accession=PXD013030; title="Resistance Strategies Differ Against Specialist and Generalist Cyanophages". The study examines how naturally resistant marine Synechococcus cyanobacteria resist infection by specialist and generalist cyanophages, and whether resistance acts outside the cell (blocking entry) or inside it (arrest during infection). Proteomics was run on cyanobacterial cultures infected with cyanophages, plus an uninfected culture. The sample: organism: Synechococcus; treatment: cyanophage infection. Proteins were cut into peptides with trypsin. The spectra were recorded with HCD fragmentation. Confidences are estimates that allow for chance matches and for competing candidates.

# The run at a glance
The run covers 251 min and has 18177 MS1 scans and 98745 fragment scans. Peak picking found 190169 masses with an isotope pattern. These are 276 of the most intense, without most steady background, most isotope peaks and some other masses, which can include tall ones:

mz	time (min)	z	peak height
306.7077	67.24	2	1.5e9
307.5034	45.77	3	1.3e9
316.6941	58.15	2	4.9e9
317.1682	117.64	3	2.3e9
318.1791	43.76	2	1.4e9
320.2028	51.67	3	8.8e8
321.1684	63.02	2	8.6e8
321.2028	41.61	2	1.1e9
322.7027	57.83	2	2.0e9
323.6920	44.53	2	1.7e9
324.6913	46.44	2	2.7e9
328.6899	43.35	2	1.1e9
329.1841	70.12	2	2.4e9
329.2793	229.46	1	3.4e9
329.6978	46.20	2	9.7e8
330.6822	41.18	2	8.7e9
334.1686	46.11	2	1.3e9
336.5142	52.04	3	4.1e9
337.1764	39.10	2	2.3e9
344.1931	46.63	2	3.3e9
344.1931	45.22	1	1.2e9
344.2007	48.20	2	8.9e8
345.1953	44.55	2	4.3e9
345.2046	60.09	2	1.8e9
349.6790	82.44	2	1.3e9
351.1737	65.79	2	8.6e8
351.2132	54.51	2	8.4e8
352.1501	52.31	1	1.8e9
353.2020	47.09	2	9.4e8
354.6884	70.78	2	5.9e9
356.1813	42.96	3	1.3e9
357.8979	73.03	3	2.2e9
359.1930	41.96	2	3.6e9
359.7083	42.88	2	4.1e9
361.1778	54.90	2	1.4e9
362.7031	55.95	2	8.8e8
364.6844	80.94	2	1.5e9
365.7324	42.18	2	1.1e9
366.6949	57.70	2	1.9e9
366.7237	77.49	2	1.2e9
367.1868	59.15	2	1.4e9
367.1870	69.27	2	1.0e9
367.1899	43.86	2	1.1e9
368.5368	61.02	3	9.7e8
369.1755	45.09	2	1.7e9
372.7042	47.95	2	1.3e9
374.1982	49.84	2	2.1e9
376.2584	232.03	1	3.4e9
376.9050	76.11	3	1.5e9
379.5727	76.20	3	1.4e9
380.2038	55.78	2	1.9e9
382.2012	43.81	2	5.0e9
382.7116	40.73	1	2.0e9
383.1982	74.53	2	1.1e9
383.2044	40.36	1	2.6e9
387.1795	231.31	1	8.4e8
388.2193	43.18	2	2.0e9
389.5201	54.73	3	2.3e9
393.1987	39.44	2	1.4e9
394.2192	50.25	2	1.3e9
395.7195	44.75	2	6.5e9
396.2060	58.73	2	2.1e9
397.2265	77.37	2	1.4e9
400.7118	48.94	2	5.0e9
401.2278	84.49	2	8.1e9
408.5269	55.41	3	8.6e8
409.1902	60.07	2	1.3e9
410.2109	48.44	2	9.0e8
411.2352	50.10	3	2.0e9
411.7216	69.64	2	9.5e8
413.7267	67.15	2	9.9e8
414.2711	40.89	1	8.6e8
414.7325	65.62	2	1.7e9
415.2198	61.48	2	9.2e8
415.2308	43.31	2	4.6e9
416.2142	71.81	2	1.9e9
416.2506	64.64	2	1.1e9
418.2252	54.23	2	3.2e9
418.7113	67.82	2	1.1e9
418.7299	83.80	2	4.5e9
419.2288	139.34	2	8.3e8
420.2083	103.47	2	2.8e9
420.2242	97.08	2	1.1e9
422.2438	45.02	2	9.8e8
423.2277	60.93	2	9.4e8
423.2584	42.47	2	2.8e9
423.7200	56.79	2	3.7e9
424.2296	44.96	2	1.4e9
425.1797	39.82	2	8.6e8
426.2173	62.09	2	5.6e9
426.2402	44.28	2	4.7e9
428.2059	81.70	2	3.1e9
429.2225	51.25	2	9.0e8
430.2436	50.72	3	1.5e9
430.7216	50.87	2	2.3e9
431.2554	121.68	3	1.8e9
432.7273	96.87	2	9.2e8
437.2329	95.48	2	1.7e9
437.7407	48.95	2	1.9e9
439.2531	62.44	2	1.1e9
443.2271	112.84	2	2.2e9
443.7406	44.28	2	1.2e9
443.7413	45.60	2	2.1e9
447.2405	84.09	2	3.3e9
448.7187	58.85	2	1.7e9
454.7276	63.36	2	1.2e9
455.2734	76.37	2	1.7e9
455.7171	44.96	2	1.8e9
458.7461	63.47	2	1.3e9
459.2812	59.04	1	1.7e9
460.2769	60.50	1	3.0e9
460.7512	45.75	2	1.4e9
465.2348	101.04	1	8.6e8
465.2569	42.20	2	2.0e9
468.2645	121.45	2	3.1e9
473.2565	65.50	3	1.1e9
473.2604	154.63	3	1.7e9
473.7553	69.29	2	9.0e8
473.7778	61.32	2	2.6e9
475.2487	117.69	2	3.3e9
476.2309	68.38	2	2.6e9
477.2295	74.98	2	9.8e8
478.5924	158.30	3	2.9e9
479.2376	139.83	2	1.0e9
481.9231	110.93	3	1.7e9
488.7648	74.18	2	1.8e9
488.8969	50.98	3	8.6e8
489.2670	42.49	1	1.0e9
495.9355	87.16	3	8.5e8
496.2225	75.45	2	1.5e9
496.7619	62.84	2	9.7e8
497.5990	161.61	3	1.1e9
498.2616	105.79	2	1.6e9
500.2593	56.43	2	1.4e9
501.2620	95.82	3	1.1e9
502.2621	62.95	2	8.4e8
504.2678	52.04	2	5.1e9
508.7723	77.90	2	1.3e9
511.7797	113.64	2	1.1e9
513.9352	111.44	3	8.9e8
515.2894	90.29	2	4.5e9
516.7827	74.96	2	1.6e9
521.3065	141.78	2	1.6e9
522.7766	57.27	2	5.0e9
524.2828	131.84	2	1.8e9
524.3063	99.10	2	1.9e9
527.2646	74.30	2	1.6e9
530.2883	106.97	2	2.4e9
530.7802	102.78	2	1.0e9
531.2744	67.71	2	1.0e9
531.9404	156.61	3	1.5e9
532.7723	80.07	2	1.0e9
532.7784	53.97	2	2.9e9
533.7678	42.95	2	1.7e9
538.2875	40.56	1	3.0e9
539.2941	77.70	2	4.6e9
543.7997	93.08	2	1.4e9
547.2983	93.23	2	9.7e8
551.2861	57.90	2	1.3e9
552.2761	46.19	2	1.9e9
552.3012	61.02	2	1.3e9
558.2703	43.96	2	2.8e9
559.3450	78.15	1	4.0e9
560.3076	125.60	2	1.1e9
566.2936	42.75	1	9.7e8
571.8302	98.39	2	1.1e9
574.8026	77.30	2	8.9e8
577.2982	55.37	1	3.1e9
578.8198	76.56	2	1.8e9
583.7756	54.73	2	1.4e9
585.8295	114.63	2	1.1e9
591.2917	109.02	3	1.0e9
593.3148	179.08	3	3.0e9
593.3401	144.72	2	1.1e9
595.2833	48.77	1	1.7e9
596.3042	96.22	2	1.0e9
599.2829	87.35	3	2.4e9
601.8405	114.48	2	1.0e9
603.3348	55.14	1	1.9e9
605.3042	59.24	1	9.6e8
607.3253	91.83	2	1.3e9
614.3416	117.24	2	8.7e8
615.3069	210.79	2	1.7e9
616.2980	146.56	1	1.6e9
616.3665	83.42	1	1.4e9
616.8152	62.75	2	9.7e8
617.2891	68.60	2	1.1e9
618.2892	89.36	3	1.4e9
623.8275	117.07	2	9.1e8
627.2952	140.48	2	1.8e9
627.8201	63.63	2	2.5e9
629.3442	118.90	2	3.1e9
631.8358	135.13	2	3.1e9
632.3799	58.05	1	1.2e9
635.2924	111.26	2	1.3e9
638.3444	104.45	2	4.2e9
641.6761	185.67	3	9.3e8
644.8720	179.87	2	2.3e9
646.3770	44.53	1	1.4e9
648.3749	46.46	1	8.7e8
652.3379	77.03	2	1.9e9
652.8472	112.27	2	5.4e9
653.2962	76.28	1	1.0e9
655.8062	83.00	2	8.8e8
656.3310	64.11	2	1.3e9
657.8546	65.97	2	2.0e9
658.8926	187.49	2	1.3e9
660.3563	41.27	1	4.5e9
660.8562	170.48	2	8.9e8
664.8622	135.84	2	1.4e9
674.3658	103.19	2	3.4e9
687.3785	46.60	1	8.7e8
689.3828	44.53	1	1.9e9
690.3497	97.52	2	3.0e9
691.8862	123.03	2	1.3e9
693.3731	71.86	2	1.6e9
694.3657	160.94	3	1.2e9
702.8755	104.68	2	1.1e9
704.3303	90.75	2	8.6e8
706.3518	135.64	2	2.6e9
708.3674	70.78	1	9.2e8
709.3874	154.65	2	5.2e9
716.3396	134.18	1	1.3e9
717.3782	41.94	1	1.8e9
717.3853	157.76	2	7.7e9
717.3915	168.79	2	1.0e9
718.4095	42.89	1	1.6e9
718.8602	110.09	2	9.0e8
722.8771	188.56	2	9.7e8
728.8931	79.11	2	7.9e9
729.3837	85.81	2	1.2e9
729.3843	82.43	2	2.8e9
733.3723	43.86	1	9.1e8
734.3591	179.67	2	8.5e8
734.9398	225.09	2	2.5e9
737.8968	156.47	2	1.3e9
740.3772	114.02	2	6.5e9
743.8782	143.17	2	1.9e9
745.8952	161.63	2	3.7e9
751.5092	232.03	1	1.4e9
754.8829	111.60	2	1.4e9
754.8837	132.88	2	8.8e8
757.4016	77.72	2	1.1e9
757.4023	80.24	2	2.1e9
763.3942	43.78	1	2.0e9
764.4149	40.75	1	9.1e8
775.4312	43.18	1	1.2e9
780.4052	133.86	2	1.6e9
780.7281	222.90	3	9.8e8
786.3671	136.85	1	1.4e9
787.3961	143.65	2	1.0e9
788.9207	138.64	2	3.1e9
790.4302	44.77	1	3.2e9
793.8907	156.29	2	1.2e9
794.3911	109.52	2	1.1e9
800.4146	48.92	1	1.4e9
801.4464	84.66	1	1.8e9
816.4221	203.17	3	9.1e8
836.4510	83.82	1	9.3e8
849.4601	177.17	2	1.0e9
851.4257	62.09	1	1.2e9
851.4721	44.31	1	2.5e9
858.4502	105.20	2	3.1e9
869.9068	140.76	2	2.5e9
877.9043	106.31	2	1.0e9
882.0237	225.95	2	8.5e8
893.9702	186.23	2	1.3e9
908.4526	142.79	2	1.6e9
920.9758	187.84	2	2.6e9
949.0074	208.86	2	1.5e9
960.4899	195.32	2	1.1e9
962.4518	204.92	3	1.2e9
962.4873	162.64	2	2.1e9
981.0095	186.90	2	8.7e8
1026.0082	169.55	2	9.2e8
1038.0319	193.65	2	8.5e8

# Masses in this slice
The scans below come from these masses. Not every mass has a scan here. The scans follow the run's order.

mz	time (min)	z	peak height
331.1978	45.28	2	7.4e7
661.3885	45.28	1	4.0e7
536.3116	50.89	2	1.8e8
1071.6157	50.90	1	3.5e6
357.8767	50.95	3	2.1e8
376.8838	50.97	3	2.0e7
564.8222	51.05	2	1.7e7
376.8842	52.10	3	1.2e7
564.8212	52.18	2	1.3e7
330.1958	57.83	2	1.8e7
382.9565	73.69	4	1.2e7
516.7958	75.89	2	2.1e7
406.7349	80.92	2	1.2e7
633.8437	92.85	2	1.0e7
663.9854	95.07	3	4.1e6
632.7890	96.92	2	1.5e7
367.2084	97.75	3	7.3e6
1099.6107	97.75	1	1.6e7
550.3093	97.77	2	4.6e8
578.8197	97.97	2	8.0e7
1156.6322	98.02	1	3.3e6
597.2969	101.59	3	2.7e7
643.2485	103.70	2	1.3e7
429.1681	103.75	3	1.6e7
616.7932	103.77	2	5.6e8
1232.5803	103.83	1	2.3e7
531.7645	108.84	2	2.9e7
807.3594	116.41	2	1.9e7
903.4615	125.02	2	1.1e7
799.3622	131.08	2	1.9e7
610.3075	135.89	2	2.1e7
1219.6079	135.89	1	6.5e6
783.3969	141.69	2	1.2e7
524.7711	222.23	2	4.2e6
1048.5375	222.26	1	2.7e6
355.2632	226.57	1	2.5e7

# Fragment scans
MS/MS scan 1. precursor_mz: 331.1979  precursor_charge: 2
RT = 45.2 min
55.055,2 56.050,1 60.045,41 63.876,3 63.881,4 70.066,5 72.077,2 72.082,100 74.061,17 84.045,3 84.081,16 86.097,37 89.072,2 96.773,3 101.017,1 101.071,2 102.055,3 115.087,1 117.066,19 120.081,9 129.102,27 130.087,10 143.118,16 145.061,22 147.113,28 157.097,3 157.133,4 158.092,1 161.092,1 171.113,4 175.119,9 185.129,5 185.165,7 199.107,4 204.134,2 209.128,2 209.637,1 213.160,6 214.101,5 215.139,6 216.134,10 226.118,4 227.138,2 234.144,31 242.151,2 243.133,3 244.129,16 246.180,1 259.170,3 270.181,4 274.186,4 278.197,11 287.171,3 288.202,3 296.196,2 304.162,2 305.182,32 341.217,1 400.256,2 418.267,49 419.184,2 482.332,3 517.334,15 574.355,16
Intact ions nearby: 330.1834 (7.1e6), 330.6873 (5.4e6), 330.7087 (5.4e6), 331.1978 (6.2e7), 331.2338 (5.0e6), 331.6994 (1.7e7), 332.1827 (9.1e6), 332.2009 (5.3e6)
Assigned peaks: 147.113 [y1 +K]; 234.144 [y2 +S]; 305.182 [y3 +A]; 418.267 [y4 +L]; 209.637 [y4^2]; 517.334 [y5 +V]; 259.170 [y5^2]; 574.355 [y6 +G]; 145.061 [b2 +SG]; 244.129 [b3 +V]; 129.102 [y1-H2O]; 130.087 [y1-NH3]; 287.171 [y3-H2O]; 400.256 [y4-H2O]; 226.118 [b3-H2O]; 60.045 [a1]; 117.066 [a2]; 216.134 [a3]; 157.097 [int(GV)]; 157.133 [int(LA-CO)]; 185.129 [int(LA)]; 185.165 [int(VL-CO)]; 213.160 [int(VL)]; 270.181 [int(GVL)]; 341.217 [int(GVLA)]; 72.082 [Imm-V]; 84.081 [Imm-K-NH3]; 86.097 [Imm-L/I]
ID: SGVLASK [99%]

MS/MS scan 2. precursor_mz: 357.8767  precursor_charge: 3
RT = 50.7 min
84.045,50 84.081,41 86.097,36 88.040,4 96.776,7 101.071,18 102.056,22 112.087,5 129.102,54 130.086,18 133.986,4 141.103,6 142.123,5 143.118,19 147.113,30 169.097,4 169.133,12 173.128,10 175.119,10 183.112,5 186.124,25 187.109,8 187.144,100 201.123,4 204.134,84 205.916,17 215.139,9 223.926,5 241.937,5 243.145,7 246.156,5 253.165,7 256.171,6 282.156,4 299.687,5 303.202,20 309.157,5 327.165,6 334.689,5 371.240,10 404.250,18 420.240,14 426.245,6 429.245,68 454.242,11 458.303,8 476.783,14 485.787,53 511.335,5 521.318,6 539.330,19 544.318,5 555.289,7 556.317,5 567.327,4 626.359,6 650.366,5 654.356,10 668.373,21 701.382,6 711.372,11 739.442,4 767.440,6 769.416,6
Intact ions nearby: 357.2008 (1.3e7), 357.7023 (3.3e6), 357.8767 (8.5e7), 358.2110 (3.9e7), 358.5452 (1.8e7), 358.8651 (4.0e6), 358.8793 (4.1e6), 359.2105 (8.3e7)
Assigned peaks: 147.113 [y1 +K]; 204.134 [y2 +G]; 303.202 [y3 +V]; 404.250 [y4 +T]; 701.382 [y7 +PAE]; 429.245 [y8^2 +R]; 485.787 [y9^2 +I]; 215.139 [b2 +TI]; 371.240 [b3 +R]; 186.124 [b3^2]; 539.330 [b5 +PA]; 668.373 [b6 +E]; 334.689 [b6^2]; 769.416 [b7 +T]; 129.102 [y1-H2O]; 130.086 [y1-NH3]; 187.109 [y2-NH3]; 420.240 [y8-H2O^2]; 476.783 [y9-H2O^2]; 521.318 [b5-H2O]; 650.366 [b6-H2O]; 187.144 [a2]; 511.335 [a5]; 141.103 [int(PA-CO)]; 169.097 [int(PA)]; 173.128 [int(TV-CO)]; 183.112 [int(TV-H2O)]; 201.123 [int(TV)]; 454.242 [int(RPAE)]; 84.045 [Imm-E-H2O]; 84.081 [Imm-K-NH3]; 86.097 [Imm-L/I]; 102.056 [Imm-E]; 112.087 [Imm-R-NH3]
ID: TIRPAETVGK [99%]

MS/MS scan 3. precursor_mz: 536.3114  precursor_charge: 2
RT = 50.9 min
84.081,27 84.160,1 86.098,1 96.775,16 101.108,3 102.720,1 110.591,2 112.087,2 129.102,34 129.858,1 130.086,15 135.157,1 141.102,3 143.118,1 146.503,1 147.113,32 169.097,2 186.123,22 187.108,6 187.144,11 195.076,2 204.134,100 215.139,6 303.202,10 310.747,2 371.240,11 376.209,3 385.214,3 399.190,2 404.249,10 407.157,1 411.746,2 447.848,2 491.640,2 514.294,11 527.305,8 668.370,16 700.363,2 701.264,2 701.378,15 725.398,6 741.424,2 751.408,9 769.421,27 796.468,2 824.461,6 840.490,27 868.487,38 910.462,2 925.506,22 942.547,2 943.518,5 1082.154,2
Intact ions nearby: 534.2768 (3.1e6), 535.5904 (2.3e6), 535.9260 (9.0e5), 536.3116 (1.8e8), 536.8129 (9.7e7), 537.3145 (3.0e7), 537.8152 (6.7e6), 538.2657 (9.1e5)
Same neutral mass as scan 2, at another charge and at about the same time. Recurring here: scan 2's b3, b6, b7, y1, y2, y3, y4 and y7.
Assigned peaks: 147.113 [y1 +K]; 204.134 [y2 +G]; 303.202 [y3 +V]; 404.249 [y4 +T]; 701.378 [y7 +PAE]; 215.139 [b2 +TI]; 371.240 [b3 +R]; 668.370 [b6 +PAE]; 769.421 [b7 +T]; 385.214 [b7^2]; 868.487 [b8 +V]; 925.506 [b9 +G]; 129.102 [y1-H2O]; 130.086 [y1-NH3]; 186.123 [y2-H2O]; 187.108 [y2-NH3]; 751.408 [b7-H2O]; 376.209 [b7-H2O^2]; 187.144 [a2]; 741.424 [a7]; 840.490 [a8]; 527.305 [precursor-H2O^2]; 141.102 [int(PA-CO)]; 169.097 [int(PA)]; 399.190 [int(PAET)]; 84.081 [Imm-K-NH3]; 86.098 [Imm-L/I]; 101.108 [Imm-K]; 112.087 [Imm-R-NH3]
ID: TIRPAETVGK [99%]

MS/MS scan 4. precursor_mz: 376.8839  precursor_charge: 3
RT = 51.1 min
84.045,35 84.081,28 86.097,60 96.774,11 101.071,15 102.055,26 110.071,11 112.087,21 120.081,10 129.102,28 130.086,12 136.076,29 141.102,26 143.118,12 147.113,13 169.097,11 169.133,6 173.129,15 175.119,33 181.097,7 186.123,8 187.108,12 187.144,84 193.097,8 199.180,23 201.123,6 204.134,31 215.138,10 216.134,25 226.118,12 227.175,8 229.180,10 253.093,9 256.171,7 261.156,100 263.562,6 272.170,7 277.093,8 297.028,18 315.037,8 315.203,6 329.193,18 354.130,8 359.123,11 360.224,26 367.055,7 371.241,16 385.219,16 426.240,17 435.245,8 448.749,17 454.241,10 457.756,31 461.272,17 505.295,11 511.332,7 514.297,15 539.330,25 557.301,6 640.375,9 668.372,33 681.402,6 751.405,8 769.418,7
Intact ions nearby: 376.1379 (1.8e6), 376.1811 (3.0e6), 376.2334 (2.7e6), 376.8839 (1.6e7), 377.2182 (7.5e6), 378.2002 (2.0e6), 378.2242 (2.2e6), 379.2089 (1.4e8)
Assigned peaks: -
ID: none found

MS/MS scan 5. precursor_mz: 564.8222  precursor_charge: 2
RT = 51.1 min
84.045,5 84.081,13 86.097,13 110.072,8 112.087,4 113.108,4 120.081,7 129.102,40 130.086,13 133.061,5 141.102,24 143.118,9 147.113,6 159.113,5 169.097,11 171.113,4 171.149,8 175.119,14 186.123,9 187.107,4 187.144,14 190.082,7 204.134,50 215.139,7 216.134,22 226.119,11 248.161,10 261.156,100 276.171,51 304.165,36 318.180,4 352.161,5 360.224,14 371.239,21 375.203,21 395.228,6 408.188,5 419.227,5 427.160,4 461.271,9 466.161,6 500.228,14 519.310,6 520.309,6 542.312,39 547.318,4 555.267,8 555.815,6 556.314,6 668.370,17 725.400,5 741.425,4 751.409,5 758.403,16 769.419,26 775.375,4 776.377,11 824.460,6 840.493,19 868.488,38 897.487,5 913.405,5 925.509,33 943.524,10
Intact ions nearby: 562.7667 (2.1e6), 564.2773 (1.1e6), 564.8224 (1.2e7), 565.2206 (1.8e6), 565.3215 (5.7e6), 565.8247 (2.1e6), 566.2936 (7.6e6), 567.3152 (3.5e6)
Assigned peaks: -
ID: no confident match

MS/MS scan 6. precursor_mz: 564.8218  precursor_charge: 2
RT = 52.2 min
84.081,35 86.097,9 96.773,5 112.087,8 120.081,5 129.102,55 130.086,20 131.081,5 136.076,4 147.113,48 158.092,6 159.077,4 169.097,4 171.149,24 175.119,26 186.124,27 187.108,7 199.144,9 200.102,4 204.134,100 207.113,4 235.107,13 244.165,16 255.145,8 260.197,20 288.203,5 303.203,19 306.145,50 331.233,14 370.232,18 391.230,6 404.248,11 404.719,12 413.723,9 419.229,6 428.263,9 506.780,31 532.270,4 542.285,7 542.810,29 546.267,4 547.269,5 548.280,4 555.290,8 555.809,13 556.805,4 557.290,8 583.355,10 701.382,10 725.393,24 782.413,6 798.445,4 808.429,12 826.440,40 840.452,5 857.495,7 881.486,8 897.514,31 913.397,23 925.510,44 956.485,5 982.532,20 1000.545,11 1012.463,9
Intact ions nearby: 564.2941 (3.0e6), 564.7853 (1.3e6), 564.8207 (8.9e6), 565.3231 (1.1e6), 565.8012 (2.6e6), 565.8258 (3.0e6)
Against scan 2, the neutral mass is about 57.02 Da heavier. Shared peaks include that scan's y1, y2, y3, y4 and y7. Moved by the same mass: that scan's b3 to 428.263, b6 to 725.393, b7 to 826.440.
Assigned peaks: 147.113 [y1 +K]; 204.134 [y2 +G]; 303.203 [y3 +V]; 404.248 [y4 +T]; 701.382 [y7 +PAE]; 159.077 [b1 +(cam)-T]; 428.263 [b3 +IR]; 725.393 [b6 +PAE]; 826.440 [b7 +T]; 413.723 [b7^2]; 925.510 [b8 +V]; 982.532 [b9 +G]; 129.102 [y1-H2O]; 130.086 [y1-NH3]; 186.124 [y2-H2O]; 187.108 [y2-NH3]; 840.452 [y8-NH3]; 808.429 [b7-H2O]; 404.719 [b7-H2O^2]; 131.081 [a1]; 244.165 [a2]; 798.445 [a7]; 897.514 [a8]; 169.097 [int(PA)]; 84.081 [Imm-K-NH3]; 86.097 [Imm-L/I]; 112.087 [Imm-R-NH3]
ID: (cam)-TIRPAETVGK [85%]

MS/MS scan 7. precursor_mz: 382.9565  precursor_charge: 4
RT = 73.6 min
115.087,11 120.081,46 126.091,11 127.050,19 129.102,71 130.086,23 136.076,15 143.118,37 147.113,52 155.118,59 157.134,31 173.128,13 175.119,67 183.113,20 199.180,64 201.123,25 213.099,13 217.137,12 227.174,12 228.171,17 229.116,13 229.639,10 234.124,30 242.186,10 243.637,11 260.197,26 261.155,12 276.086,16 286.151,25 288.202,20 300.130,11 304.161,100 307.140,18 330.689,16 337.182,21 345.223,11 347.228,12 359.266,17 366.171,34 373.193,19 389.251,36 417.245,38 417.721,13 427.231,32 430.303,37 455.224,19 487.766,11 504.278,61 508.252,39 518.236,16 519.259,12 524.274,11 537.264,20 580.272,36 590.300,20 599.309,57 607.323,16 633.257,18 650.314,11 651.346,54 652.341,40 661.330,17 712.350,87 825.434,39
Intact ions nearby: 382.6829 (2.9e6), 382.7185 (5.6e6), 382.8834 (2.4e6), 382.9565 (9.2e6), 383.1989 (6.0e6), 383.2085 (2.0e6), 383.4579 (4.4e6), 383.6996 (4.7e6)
Assigned peaks: -
ID: not identified

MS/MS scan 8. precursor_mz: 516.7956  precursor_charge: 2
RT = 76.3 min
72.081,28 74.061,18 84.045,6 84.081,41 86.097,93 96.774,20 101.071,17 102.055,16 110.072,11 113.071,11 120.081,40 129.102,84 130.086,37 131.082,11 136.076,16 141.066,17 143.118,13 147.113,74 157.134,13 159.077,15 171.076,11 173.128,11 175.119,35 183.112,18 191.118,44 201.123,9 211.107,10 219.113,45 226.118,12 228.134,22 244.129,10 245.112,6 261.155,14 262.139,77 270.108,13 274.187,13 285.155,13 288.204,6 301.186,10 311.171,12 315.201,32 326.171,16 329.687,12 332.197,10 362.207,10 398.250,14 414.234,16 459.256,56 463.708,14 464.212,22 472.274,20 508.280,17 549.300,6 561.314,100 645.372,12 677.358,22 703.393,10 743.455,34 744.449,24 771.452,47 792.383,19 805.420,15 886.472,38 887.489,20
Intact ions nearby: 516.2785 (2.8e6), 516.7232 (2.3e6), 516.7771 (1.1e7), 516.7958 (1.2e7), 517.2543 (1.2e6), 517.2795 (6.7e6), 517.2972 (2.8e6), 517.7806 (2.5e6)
Assigned peaks: 147.113 [y1 +K]; 262.139 [y2 +D]; 472.274 [y4 +PI]; 398.250 [b3 +(cam)-RLA]; 561.314 [b4 +Y]; 329.687 [b5^2 +P]; 771.452 [b6 +I]; 886.472 [b7 +D]; 129.102 [y1-H2O]; 130.086 [y1-NH3]; 244.129 [y2-H2O]; 245.112 [y2-NH3]; 743.455 [a6]; 508.280 [precursor-NH3^2]; 326.171 [int(PID)]; 84.081 [Imm-K-NH3]; 86.097 [Imm-L/I]; 136.076 [Imm-Y]
ID: (cam)-RLAYPIDK [60%]

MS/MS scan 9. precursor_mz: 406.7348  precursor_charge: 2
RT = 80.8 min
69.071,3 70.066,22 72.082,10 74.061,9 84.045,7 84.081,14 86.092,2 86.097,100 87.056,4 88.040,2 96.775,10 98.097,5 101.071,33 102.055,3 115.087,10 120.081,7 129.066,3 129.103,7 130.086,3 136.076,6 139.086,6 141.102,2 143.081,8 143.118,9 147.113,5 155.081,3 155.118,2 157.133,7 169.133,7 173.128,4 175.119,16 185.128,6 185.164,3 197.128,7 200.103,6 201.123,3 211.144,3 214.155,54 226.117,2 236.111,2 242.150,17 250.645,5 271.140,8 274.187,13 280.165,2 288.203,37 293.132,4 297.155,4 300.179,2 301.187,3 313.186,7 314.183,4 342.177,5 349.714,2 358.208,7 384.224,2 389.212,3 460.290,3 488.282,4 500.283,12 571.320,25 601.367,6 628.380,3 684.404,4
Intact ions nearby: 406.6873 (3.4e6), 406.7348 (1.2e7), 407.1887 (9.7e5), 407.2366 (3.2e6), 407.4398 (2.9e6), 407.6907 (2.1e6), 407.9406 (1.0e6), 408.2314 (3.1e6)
Assigned peaks: 175.119 [y1 +R]; 288.203 [y2 +L]; 500.283 [y4 +PD]; 250.645 [y4^2]; 571.320 [y5 +A]; 684.404 [y6 +L]; 129.066 [b1 +(cam)-A]; 242.150 [b2 +L]; 313.186 [b3 +A]; 101.071 [a1]; 214.155 [a2]; 157.133 [int(LA-CO)]; 185.128 [int(LA)]; 70.066 [Imm-P]; 86.097 [Imm-L/I]; 88.040 [Imm-D]
ID: (cam)-ALAPDLR [85%]

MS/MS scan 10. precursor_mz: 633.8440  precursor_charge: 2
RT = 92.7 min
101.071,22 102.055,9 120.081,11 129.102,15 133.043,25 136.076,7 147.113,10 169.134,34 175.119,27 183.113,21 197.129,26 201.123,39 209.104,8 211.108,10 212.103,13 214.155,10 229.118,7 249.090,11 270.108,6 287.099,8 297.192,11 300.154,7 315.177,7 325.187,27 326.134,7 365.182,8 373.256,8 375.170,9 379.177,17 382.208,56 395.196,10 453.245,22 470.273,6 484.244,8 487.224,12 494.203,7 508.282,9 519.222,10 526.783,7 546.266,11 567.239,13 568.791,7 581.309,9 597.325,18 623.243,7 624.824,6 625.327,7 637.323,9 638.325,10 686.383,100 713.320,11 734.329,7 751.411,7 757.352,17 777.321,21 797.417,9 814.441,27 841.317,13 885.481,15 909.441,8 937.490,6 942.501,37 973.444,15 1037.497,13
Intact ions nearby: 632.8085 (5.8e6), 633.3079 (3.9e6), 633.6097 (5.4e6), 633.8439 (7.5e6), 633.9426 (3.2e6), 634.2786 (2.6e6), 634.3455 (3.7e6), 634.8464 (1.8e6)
Assigned peaks: 175.119 [y1 +R]; 373.256 [y3 +VV]; 686.383 [y6 +PTD]; 814.441 [y7 +Q]; 885.481 [y8 +A]; 942.501 [y9 +G]; 197.129 [b2 +(+26)-LG]; 325.187 [b3 +Q]; 382.208 [b4 +G]; 453.245 [b5 +A]; 581.309 [b6 +Q]; 470.273 [y4-H2O]; 797.417 [y7-NH3]; 526.783 [y10-H2O^2]; 365.182 [b4-NH3]; 169.134 [a2]; 297.192 [a3]; 625.327 [precursor-NH3^2]; 101.071 [Imm-Q]
ID: (+26)-LGQGAQPTDVVR [90%]

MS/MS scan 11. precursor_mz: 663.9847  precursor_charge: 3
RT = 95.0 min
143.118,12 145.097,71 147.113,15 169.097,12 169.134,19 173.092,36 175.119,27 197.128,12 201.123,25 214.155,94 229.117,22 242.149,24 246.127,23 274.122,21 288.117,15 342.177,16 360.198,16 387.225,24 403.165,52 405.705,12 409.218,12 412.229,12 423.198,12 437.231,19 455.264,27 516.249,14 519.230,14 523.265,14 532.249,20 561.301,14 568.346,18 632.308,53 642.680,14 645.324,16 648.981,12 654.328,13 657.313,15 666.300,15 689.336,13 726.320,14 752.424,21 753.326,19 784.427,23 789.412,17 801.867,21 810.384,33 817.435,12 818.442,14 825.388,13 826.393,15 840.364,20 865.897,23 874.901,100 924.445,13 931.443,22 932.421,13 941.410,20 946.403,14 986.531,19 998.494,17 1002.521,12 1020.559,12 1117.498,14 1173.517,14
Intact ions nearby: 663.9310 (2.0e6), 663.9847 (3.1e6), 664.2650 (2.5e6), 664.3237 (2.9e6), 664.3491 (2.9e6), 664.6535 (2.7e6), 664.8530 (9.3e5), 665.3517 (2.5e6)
Assigned peaks: 175.119 [y1 +R]; 360.198 [y3 +QG]; 532.249 [y5 +GD]; 726.320 [y7 +GH]; 946.403 [y9 +GY]; 801.867 [y15^2]; 865.897 [y16^2 +Q]; 523.265 [b5]; 810.384 [b8-H2O]; 405.705 [b8-H2O^2]; 924.445 [b9-NH3]; 657.313 [precursor-H2O^3]
ID: VGTQHFASLTGYGHGDQGR via the M+2 peak [85%]

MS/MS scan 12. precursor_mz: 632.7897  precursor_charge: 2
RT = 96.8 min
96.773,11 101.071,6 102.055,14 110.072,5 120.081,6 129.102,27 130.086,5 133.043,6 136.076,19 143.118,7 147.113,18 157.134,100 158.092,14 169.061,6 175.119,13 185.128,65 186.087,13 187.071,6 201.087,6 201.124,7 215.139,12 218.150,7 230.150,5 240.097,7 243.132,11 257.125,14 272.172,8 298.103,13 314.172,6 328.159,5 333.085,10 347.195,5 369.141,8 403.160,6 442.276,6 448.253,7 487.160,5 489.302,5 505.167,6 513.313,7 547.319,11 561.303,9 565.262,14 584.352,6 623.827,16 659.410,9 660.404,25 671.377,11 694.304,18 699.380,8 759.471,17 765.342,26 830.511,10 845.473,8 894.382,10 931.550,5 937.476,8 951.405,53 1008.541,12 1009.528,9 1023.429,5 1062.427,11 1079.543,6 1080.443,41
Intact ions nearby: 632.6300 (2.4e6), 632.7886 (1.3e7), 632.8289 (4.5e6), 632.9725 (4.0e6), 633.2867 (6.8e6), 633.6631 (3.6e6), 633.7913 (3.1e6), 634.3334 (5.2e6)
Assigned peaks: 147.113 [y1 +K]; 218.150 [y2 +A]; 347.195 [y3 +E]; 565.262 [y4 +W(diox)]; 694.304 [y5 +E]; 765.342 [y6 +A]; 894.382 [y7 +E]; 951.405 [y8 +G]; 1080.443 [y9 +E]; 185.128 [b2 +AL]; 314.172 [b3 +E]; 129.102 [y1-H2O]; 130.086 [y1-NH3]; 201.124 [y2-NH3]; 157.134 [a2]; 169.061 [int(EG-H2O)]; 187.071 [int(EG)]; 201.087 [int(EA)]; 215.139 [int(LE-CO)]; 243.132 [int(LE)]; 102.055 [Imm-E]
ID: ALEGEAEW(diox)EAK [90%]

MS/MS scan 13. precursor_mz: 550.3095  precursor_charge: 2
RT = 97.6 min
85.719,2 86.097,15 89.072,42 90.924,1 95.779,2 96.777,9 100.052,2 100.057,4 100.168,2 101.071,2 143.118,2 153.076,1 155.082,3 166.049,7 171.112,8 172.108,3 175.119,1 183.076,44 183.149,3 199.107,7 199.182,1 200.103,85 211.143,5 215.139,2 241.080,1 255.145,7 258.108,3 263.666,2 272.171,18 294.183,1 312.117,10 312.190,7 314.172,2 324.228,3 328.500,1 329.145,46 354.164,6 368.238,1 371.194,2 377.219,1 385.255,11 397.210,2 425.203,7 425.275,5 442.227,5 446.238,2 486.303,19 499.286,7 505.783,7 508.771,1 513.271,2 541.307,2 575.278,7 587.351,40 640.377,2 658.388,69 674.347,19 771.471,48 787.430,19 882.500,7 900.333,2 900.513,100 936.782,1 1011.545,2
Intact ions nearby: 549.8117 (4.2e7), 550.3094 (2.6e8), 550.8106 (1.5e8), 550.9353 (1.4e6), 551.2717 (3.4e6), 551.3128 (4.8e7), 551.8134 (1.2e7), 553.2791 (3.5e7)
Assigned peaks: 175.119 [y1 +R]; 272.171 [y2 +P]; 385.255 [y3 +L]; 486.303 [y4 +T]; 587.351 [y5 +T]; 658.388 [y6 +A]; 771.471 [y7 +L]; 900.513 [y8 +E]; 200.103 [b2 +AQ]; 329.145 [b3 +E]; 442.227 [b4 +L]; 513.271 [b5 +A]; 255.145 [y2-NH3]; 640.377 [y6-H2O]; 882.500 [y8-H2O]; 1011.545 [y9-NH3]; 505.783 [y9-H2O^2]; 183.076 [b2-NH3]; 312.117 [b3-NH3]; 425.203 [b4-NH3]; 172.108 [a2]; 541.307 [precursor-H2O^2]; 183.149 [int(LP-CO)]; 211.143 [int(LP)]; 215.139 [int(TL)]; 258.108 [int(QE)]; 294.183 [int(TLP-H2O)]; 312.190 [int(TLP)]; 314.172 [int(ELA)]; 371.194 [int(QEL)]; 86.097 [Imm-L/I]; 101.071 [Imm-Q]
ID: AQELATTLPR [99%]

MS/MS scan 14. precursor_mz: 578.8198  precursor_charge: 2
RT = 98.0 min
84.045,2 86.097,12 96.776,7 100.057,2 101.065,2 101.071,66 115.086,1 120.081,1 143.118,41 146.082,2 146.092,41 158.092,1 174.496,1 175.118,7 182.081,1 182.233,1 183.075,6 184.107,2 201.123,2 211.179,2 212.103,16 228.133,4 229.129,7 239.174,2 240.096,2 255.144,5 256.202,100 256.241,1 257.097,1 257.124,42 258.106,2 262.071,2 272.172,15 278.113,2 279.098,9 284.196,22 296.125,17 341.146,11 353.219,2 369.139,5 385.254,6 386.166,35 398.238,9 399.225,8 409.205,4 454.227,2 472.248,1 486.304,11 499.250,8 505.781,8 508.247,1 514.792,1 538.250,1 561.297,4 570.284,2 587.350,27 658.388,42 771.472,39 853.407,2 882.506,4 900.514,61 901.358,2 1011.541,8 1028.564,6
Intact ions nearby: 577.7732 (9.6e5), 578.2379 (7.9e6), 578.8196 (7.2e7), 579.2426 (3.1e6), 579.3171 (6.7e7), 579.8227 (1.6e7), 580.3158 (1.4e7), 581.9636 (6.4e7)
Relative to scan 13, the neutral mass is about 57.02 Da heavier. Recurring here: that scan's y1, y2, y3, y4, y5, y6, y7 and y8. Moved by the same mass: scan 13's b2 to 257.124, b3 to 386.166, b4 to 499.250, b5 to 570.284.
Assigned peaks: 175.118 [y1 +R]; 272.172 [y2 +P]; 385.254 [y3 +L]; 486.304 [y4 +T]; 587.350 [y5 +T]; 658.388 [y6 +A]; 771.472 [y7 +L]; 900.514 [y8 +E]; 1028.564 [y9 +Q]; 514.792 [y9^2]; 257.124 [b2 +(cam)-AQ]; 386.166 [b3 +E]; 499.250 [b4 +L]; 570.284 [b5 +A]; 158.092 [y1-NH3]; 255.144 [y2-NH3]; 882.506 [y8-H2O]; 1011.541 [y9-NH3]; 505.781 [y9-H2O^2]; 240.096 [b2-NH3]; 369.139 [b3-NH3]; 101.071 [a1]; 229.129 [a2]; 258.106 [int(QE)]; 84.045 [Imm-E-H2O]; 86.097 [Imm-L/I]
ID: (cam)-AQELATTLPR [85%]

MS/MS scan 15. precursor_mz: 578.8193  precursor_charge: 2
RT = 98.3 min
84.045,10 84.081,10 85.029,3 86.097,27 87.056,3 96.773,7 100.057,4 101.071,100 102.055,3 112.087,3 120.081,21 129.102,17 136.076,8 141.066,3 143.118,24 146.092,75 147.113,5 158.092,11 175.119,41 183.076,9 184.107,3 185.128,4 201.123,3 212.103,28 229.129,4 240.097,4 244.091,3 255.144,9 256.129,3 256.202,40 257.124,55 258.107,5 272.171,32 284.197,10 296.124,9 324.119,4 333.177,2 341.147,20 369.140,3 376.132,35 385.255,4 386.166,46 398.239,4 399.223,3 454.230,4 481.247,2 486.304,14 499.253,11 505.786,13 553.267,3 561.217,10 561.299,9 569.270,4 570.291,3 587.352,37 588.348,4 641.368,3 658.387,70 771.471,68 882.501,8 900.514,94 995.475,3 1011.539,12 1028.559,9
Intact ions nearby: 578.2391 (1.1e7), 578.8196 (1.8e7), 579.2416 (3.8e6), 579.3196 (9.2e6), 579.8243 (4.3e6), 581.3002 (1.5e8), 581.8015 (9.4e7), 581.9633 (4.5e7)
Same precursor as scan 14 and at about the same time. Shared peaks include scan 14's y1, y2, y3, y4, y5, y6, y7 and y8.
Assigned peaks: 175.119 [y1 +R]; 272.171 [y2 +P]; 385.255 [y3 +L]; 486.304 [y4 +T]; 587.352 [y5 +T]; 658.387 [y6 +A]; 771.471 [y7 +L]; 900.514 [y8 +E]; 257.124 [b2 +(cam)-AQ]; 386.166 [b3 +E]; 499.253 [b4 +L]; 570.291 [b5 +A]; 158.092 [y1-NH3]; 255.144 [y2-NH3]; 882.501 [y8-H2O]; 1011.539 [y9-NH3]; 505.786 [y9-H2O^2]; 240.097 [b2-NH3]; 369.140 [b3-NH3]; 553.267 [b5-NH3]; 101.071 [a1]; 229.129 [a2]; 185.128 [int(LA)]; 258.107 [int(QE)]; 84.045 [Imm-E-H2O]; 86.097 [Imm-L/I]; 102.055 [Imm-E]; 112.087 [Imm-R-NH3]
ID: (cam)-AQELATTLPR [70%]

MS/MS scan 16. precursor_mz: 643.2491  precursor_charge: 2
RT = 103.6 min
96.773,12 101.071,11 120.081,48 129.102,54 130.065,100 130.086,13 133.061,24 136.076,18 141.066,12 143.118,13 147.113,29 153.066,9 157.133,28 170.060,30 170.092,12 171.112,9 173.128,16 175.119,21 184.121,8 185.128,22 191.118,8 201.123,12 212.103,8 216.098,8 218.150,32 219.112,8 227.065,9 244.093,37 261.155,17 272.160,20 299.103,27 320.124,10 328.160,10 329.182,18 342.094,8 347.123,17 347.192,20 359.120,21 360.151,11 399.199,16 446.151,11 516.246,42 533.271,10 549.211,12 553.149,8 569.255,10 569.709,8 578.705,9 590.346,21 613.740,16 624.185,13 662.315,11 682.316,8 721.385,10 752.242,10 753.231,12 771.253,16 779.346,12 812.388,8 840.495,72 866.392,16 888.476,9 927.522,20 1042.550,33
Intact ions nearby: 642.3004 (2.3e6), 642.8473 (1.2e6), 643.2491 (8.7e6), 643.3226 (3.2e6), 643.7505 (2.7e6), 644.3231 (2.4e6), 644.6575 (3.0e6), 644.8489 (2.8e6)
Relative to scan 12, this peptide measures about 20.92 Da heavier. Shared peaks include that scan's b2, y1, y2 and y3.
Assigned peaks: 147.113 [y1 +K]; 218.150 [y2 +A]; 347.192 [y3 +E]; 533.271 [y4 +W]; 662.315 [y5 +E]; 185.128 [b2 +AL]; 553.149 [b5 +E(fe)GE]; 624.185 [b6 +A]; 753.231 [b7 +E]; 129.102 [y1-H2O]; 130.086 [y1-NH3]; 201.123 [y2-NH3]; 329.182 [y3-H2O]; 516.246 [y4-NH3]; 157.133 [a2]
ID: ALEGEAEWEAK + an iron(III) ion in place of three protons (+52.911 Da) (site open) [90%]

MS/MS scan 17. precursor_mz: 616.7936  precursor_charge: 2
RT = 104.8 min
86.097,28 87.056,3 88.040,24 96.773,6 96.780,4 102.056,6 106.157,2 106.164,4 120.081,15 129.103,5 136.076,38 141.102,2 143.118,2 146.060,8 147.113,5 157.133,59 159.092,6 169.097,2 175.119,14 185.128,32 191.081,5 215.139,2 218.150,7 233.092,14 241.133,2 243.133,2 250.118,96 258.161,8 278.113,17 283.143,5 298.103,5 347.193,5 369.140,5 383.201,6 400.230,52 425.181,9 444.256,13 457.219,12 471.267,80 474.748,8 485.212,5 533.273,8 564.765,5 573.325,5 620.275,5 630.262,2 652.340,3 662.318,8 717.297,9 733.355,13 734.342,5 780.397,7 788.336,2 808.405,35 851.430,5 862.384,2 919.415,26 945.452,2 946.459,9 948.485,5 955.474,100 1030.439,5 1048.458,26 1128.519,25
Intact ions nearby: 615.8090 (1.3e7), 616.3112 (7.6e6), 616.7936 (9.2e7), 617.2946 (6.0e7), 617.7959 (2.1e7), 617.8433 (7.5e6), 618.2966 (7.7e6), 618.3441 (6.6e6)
Relative to scan 12, the neutral mass is about 31.99 Da lighter. Shared peaks include that scan's b2, y1, y2 and y3. Shifted by that mass: that scan's y4 to 533.273, y5 to 662.318, y6 to 733.355, y8 to 919.415, y9 to 1048.458.
Assigned peaks: 147.113 [y1 +K]; 218.150 [y2 +A]; 347.193 [y3 +E]; 533.273 [y4 +W]; 662.318 [y5 +E]; 733.355 [y6 +A]; 919.415 [y8 +GE]; 1048.458 [y9 +E]; 185.128 [b2 +AL]; 129.103 [y1-H2O]; 1030.439 [y9-H2O]; 157.133 [a2]; 86.097 [Imm-L/I]; 102.056 [Imm-E]; 159.092 [Imm-W]
ID: ALEGEAEWEAK [99%]

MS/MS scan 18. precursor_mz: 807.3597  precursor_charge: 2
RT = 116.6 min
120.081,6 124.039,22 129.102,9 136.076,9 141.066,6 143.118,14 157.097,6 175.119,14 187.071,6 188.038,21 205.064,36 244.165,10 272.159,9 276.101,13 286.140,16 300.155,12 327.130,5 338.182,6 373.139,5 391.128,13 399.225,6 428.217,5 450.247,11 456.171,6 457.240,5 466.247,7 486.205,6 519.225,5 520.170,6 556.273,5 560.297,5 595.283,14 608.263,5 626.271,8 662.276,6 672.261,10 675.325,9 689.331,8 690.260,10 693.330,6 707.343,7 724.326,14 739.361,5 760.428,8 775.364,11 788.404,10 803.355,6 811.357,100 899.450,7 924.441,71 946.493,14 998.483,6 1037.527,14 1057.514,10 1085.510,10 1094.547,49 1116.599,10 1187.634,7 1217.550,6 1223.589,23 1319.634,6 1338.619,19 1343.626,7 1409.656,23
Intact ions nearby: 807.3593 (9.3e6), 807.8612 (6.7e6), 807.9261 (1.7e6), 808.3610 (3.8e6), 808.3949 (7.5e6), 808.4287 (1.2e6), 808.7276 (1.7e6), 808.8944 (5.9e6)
Assigned peaks: 175.119 [y1 +R]; 338.182 [y2 +Y]; 595.283 [y4 +EQ]; 724.326 [y5 +E]; 811.357 [y6 +S]; 924.441 [y7 +I]; 1037.527 [y8 +L]; 1094.547 [y9 +G]; 1223.589 [y10 +E]; 1338.619 [y11 +D]; 1409.656 [y12 +A]; 205.064 [b2 +GM(ox)]; 276.101 [b3 +A]; 391.128 [b4 +D]; 520.170 [b5 +E]; 803.355 [b8 +GLI]; 141.066 [b2-CH4SO]; 327.130 [b4-CH4SO]; 456.171 [b5-CH4SO]; 672.261 [b7-H2O]; 739.361 [b8-CH4SO]; 775.364 [a8]; 187.071 [int(AD)]; 300.155 [int(EGL)]; 136.076 [Imm-Y]
ID: GM(ox)ADEGLISEEQYR [99%]

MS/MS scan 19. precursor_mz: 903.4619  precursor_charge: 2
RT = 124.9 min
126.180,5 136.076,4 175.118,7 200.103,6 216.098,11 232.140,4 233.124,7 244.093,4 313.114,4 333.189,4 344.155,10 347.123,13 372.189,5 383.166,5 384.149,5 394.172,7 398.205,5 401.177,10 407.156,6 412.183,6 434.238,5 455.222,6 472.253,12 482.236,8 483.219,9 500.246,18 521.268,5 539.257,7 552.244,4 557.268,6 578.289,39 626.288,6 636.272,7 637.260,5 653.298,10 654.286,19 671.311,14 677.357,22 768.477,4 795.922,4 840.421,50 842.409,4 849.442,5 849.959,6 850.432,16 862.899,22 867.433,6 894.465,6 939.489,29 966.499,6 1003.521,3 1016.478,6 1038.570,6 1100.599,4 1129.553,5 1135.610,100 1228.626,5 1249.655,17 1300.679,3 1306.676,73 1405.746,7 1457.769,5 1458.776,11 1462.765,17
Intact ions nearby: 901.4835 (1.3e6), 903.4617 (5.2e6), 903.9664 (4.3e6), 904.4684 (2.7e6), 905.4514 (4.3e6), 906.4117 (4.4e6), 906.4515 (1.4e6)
Assigned peaks: 175.118 [y1 +R]; 232.140 [y2 +G]; 333.189 [y3 +T]; 434.238 [y4 +T]; 521.268 [y5 +S]; 578.289 [y6 +G]; 677.357 [y7 +V]; 840.421 [y8 +Y]; 939.489 [y9 +V]; 1135.610 [y11 +PV]; 1249.655 [y12 +N]; 1306.676 [y13 +G]; 1405.746 [y14 +V]; 1462.765 [y15 +G]; 795.922 [y16^2 +Q]; 216.098 [b3 +SGA]; 344.155 [b4 +Q]; 401.177 [b5 +G]; 500.246 [b6 +V]; 557.268 [b7 +G]; 671.311 [b8 +N]; 867.433 [b10 +PV]; 966.499 [b11 +V]; 1228.626 [b13 +YV]; 383.166 [b5-H2O]; 384.149 [b5-NH3]; 482.236 [b6-H2O]; 483.219 [b6-NH3]; 539.257 [b7-H2O]; 653.298 [b8-H2O]; 654.286 [b8-NH3]; 472.253 [a6]; 200.103 [int(AQ)]; 136.076 [Imm-Y]
ID: SGAQGVGNPVVYVGSTTGR [99%]

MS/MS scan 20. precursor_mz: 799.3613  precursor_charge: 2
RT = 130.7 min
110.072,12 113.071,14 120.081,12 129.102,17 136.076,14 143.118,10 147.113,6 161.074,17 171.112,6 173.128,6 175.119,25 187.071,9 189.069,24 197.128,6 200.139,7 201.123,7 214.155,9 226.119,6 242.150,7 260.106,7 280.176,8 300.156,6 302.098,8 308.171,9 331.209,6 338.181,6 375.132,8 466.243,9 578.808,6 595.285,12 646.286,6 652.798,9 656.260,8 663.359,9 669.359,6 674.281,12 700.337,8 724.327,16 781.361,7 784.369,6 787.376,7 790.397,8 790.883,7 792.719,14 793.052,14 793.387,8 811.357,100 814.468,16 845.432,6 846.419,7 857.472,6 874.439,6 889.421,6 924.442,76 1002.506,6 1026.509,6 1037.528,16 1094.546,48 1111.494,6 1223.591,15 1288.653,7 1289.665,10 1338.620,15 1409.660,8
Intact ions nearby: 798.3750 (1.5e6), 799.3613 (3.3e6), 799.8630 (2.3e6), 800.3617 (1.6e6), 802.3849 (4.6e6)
Relative to scan 18, the neutral mass is about 16.00 Da lighter. Shared peaks include scan 18's y5, y6, y7, y8, y9, y10, y11 and y12. Shifted by that mass: scan 18's b2 to 189.069, b3 to 260.106, b4 to 375.132, b8 to 787.376.
Assigned peaks: 175.119 [y1 +R]; 338.181 [y2 +Y]; 466.243 [y3 +Q]; 595.285 [y4 +E]; 724.327 [y5 +E]; 811.357 [y6 +S]; 924.442 [y7 +I]; 1037.528 [y8 +L]; 1094.546 [y9 +G]; 1223.591 [y10 +E]; 1338.620 [y11 +D]; 1409.660 [y12 +A]; 189.069 [b2 +GM]; 260.106 [b3 +A]; 375.132 [b4 +D]; 674.281 [b7 +EGL]; 787.376 [b8 +I]; 161.074 [a2]; 646.286 [a7]; 143.118 [int(GL-CO)]; 171.112 [int(GL)]; 173.128 [int(IS-CO)]; 187.071 [int(AD)]; 201.123 [int(IS)]; 300.156 [int(EGL)]; 302.098 [int(DEG)]; 136.076 [Imm-Y]
ID: GMADEGLISEEQYR [99%]

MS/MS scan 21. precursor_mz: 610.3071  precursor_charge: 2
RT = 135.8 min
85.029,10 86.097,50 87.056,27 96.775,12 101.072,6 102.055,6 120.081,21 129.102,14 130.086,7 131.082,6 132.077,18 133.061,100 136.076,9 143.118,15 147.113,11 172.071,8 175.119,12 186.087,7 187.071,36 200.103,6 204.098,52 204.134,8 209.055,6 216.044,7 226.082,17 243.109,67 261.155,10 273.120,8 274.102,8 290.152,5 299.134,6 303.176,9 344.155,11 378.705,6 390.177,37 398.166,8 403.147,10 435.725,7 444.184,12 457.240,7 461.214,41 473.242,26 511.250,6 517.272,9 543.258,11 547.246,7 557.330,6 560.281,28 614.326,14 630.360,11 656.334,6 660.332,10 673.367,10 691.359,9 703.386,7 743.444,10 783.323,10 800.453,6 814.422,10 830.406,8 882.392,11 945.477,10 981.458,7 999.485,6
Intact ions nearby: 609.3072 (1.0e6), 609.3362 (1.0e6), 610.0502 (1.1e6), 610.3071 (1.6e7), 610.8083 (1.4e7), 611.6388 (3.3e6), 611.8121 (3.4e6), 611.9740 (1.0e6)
Assigned peaks: 133.061 [y1 +N]; 204.098 [y2 +A]; 547.246 [y6]; 660.332 [y7 +L]; 243.109 [b2 +NQ]; 390.177 [b3 +F]; 461.214 [b4 +A]; 560.281 [b5 +V]; 673.367 [b6 +L]; 945.477 [b9 +TNG]; 186.087 [y2-H2O]; 187.071 [y2-NH3]; 226.082 [b2-NH3]; 444.184 [b4-NH3]; 543.258 [b5-NH3]; 656.334 [b6-NH3]; 999.485 [b10-NH3]; 87.056 [a1]; 172.071 [int(NG)]; 200.103 [int(GAA)]; 273.120 [int(TNG)]; 344.155 [int(TNGA)]; 86.097 [Imm-L/I]; 101.072 [Imm-Q]; 120.081 [Imm-F]
ID: NQFAVLTNGAAN [99%]

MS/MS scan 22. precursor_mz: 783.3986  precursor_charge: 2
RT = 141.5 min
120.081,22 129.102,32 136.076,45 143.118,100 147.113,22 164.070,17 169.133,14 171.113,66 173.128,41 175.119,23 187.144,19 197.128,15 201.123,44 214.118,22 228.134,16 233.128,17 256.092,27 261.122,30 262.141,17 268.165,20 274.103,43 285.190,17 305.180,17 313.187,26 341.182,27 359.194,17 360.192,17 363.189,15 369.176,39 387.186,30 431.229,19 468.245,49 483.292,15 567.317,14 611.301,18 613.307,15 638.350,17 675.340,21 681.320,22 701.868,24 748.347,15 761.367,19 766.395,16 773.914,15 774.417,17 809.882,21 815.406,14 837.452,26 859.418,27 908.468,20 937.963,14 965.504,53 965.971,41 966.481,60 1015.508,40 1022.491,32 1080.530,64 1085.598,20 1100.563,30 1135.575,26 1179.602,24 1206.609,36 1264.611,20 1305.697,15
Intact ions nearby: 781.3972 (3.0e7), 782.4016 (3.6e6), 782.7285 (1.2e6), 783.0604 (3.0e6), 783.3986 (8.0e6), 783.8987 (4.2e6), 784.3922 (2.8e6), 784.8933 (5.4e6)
Assigned peaks: 147.113 [y1 +K]; 262.141 [y2 +D]; 681.320 [y6]; 1022.491 [y9 +NNL]; 1135.575 [y10 +L]; 1206.609 [y11 +A]; 701.868 [y13^2 +PV]; 261.122 [b2 +YP]; 360.192 [b3 +V]; 431.229 [b4 +A]; 129.102 [y1-H2O]; 233.128 [a2]; 136.076 [Imm-Y]
ID: YPVALNNLGYAQDK [99%]

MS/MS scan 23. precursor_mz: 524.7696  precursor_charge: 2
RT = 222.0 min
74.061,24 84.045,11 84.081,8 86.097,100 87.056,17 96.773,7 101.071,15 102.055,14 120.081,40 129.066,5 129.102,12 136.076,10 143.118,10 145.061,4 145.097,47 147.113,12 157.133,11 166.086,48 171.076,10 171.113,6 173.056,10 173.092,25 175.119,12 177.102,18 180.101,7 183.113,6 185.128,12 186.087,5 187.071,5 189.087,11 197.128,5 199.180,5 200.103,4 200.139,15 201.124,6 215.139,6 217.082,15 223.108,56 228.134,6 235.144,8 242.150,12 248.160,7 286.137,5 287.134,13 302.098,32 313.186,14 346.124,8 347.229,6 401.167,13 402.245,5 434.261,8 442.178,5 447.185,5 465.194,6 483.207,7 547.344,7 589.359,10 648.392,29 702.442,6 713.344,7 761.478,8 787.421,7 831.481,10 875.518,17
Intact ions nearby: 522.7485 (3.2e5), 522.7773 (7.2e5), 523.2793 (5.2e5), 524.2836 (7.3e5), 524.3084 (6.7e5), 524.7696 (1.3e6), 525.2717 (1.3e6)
Assigned peaks: 166.086 [y1 +F]; 223.108 [y2 +G]; 173.056 [b2 +DG]; 302.098 [b3 +E]; 401.167 [b4 +V]; 713.344 [b7 +LQA]; 145.061 [a2]; 242.150 [int(ALG)]; 286.137 [int(GEV)]; 313.186 [int(LQA)]; 84.045 [Imm-E-H2O]; 86.097 [Imm-L/I]; 101.071 [Imm-Q]; 102.055 [Imm-E]; 120.081 [Imm-F]
ID: DGEVLQALGF [99%]
Probable second peptide in the scan: TANITLSVTK/2 at m/z 524.31, with 147.113 [y1]; 173.092 [b2]; 248.160 [y2]; 287.134 [b3]; 347.229 [y3]; 434.261 [y4]; 547.344 [y5]; 648.392 [y6]; 761.478 [y7]; 875.518 [y8]

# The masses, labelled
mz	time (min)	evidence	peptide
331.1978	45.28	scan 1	SGVLASK
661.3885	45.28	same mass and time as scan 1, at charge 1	SGVLASK
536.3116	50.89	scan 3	TIRPAETVGK
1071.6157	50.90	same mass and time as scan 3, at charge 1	TIRPAETVGK
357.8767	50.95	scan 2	TIRPAETVGK
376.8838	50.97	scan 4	unassigned
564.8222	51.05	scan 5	unassigned
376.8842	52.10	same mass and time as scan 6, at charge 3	(cam)-TIRPAETVGK
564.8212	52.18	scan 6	(cam)-TIRPAETVGK
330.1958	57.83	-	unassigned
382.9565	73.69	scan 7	unassigned
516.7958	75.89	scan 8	(cam)-RLAYPIDK (uncertain)
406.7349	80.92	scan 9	(cam)-ALAPDLR
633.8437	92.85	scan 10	(+26)-LGQGAQPTDVVR
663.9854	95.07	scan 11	VGTQHFASLTGYGHGDQGR via the M+2 peak
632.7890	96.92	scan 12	ALEGEAEW(diox)EAK
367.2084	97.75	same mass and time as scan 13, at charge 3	AQELATTLPR
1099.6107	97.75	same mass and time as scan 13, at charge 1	AQELATTLPR
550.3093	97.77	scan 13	AQELATTLPR
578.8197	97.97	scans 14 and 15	(cam)-AQELATTLPR
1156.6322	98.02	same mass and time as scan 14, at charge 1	(cam)-AQELATTLPR
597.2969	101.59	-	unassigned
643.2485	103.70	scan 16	ALEGEAEWEAK, carrying an iron(III) ion in place of three protons (+52.911 Da) at an undetermined site
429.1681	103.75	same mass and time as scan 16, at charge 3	ALEGEAEWEAK with an iron(III) ion in place of three protons (+52.911 Da) (unlocalised)
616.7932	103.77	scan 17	ALEGEAEWEAK
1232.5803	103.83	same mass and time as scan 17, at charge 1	ALEGEAEWEAK
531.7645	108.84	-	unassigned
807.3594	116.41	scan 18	GM(ox)ADEGLISEEQYR
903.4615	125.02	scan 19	SGAQGVGNPVVYVGSTTGR
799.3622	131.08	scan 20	GMADEGLISEEQYR
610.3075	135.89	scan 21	NQFAVLTNGAAN
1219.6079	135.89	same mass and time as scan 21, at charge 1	NQFAVLTNGAAN
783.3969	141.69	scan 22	YPVALNNLGYAQDK
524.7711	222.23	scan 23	DGEVLQALGF
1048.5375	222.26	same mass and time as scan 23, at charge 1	DGEVLQALGF
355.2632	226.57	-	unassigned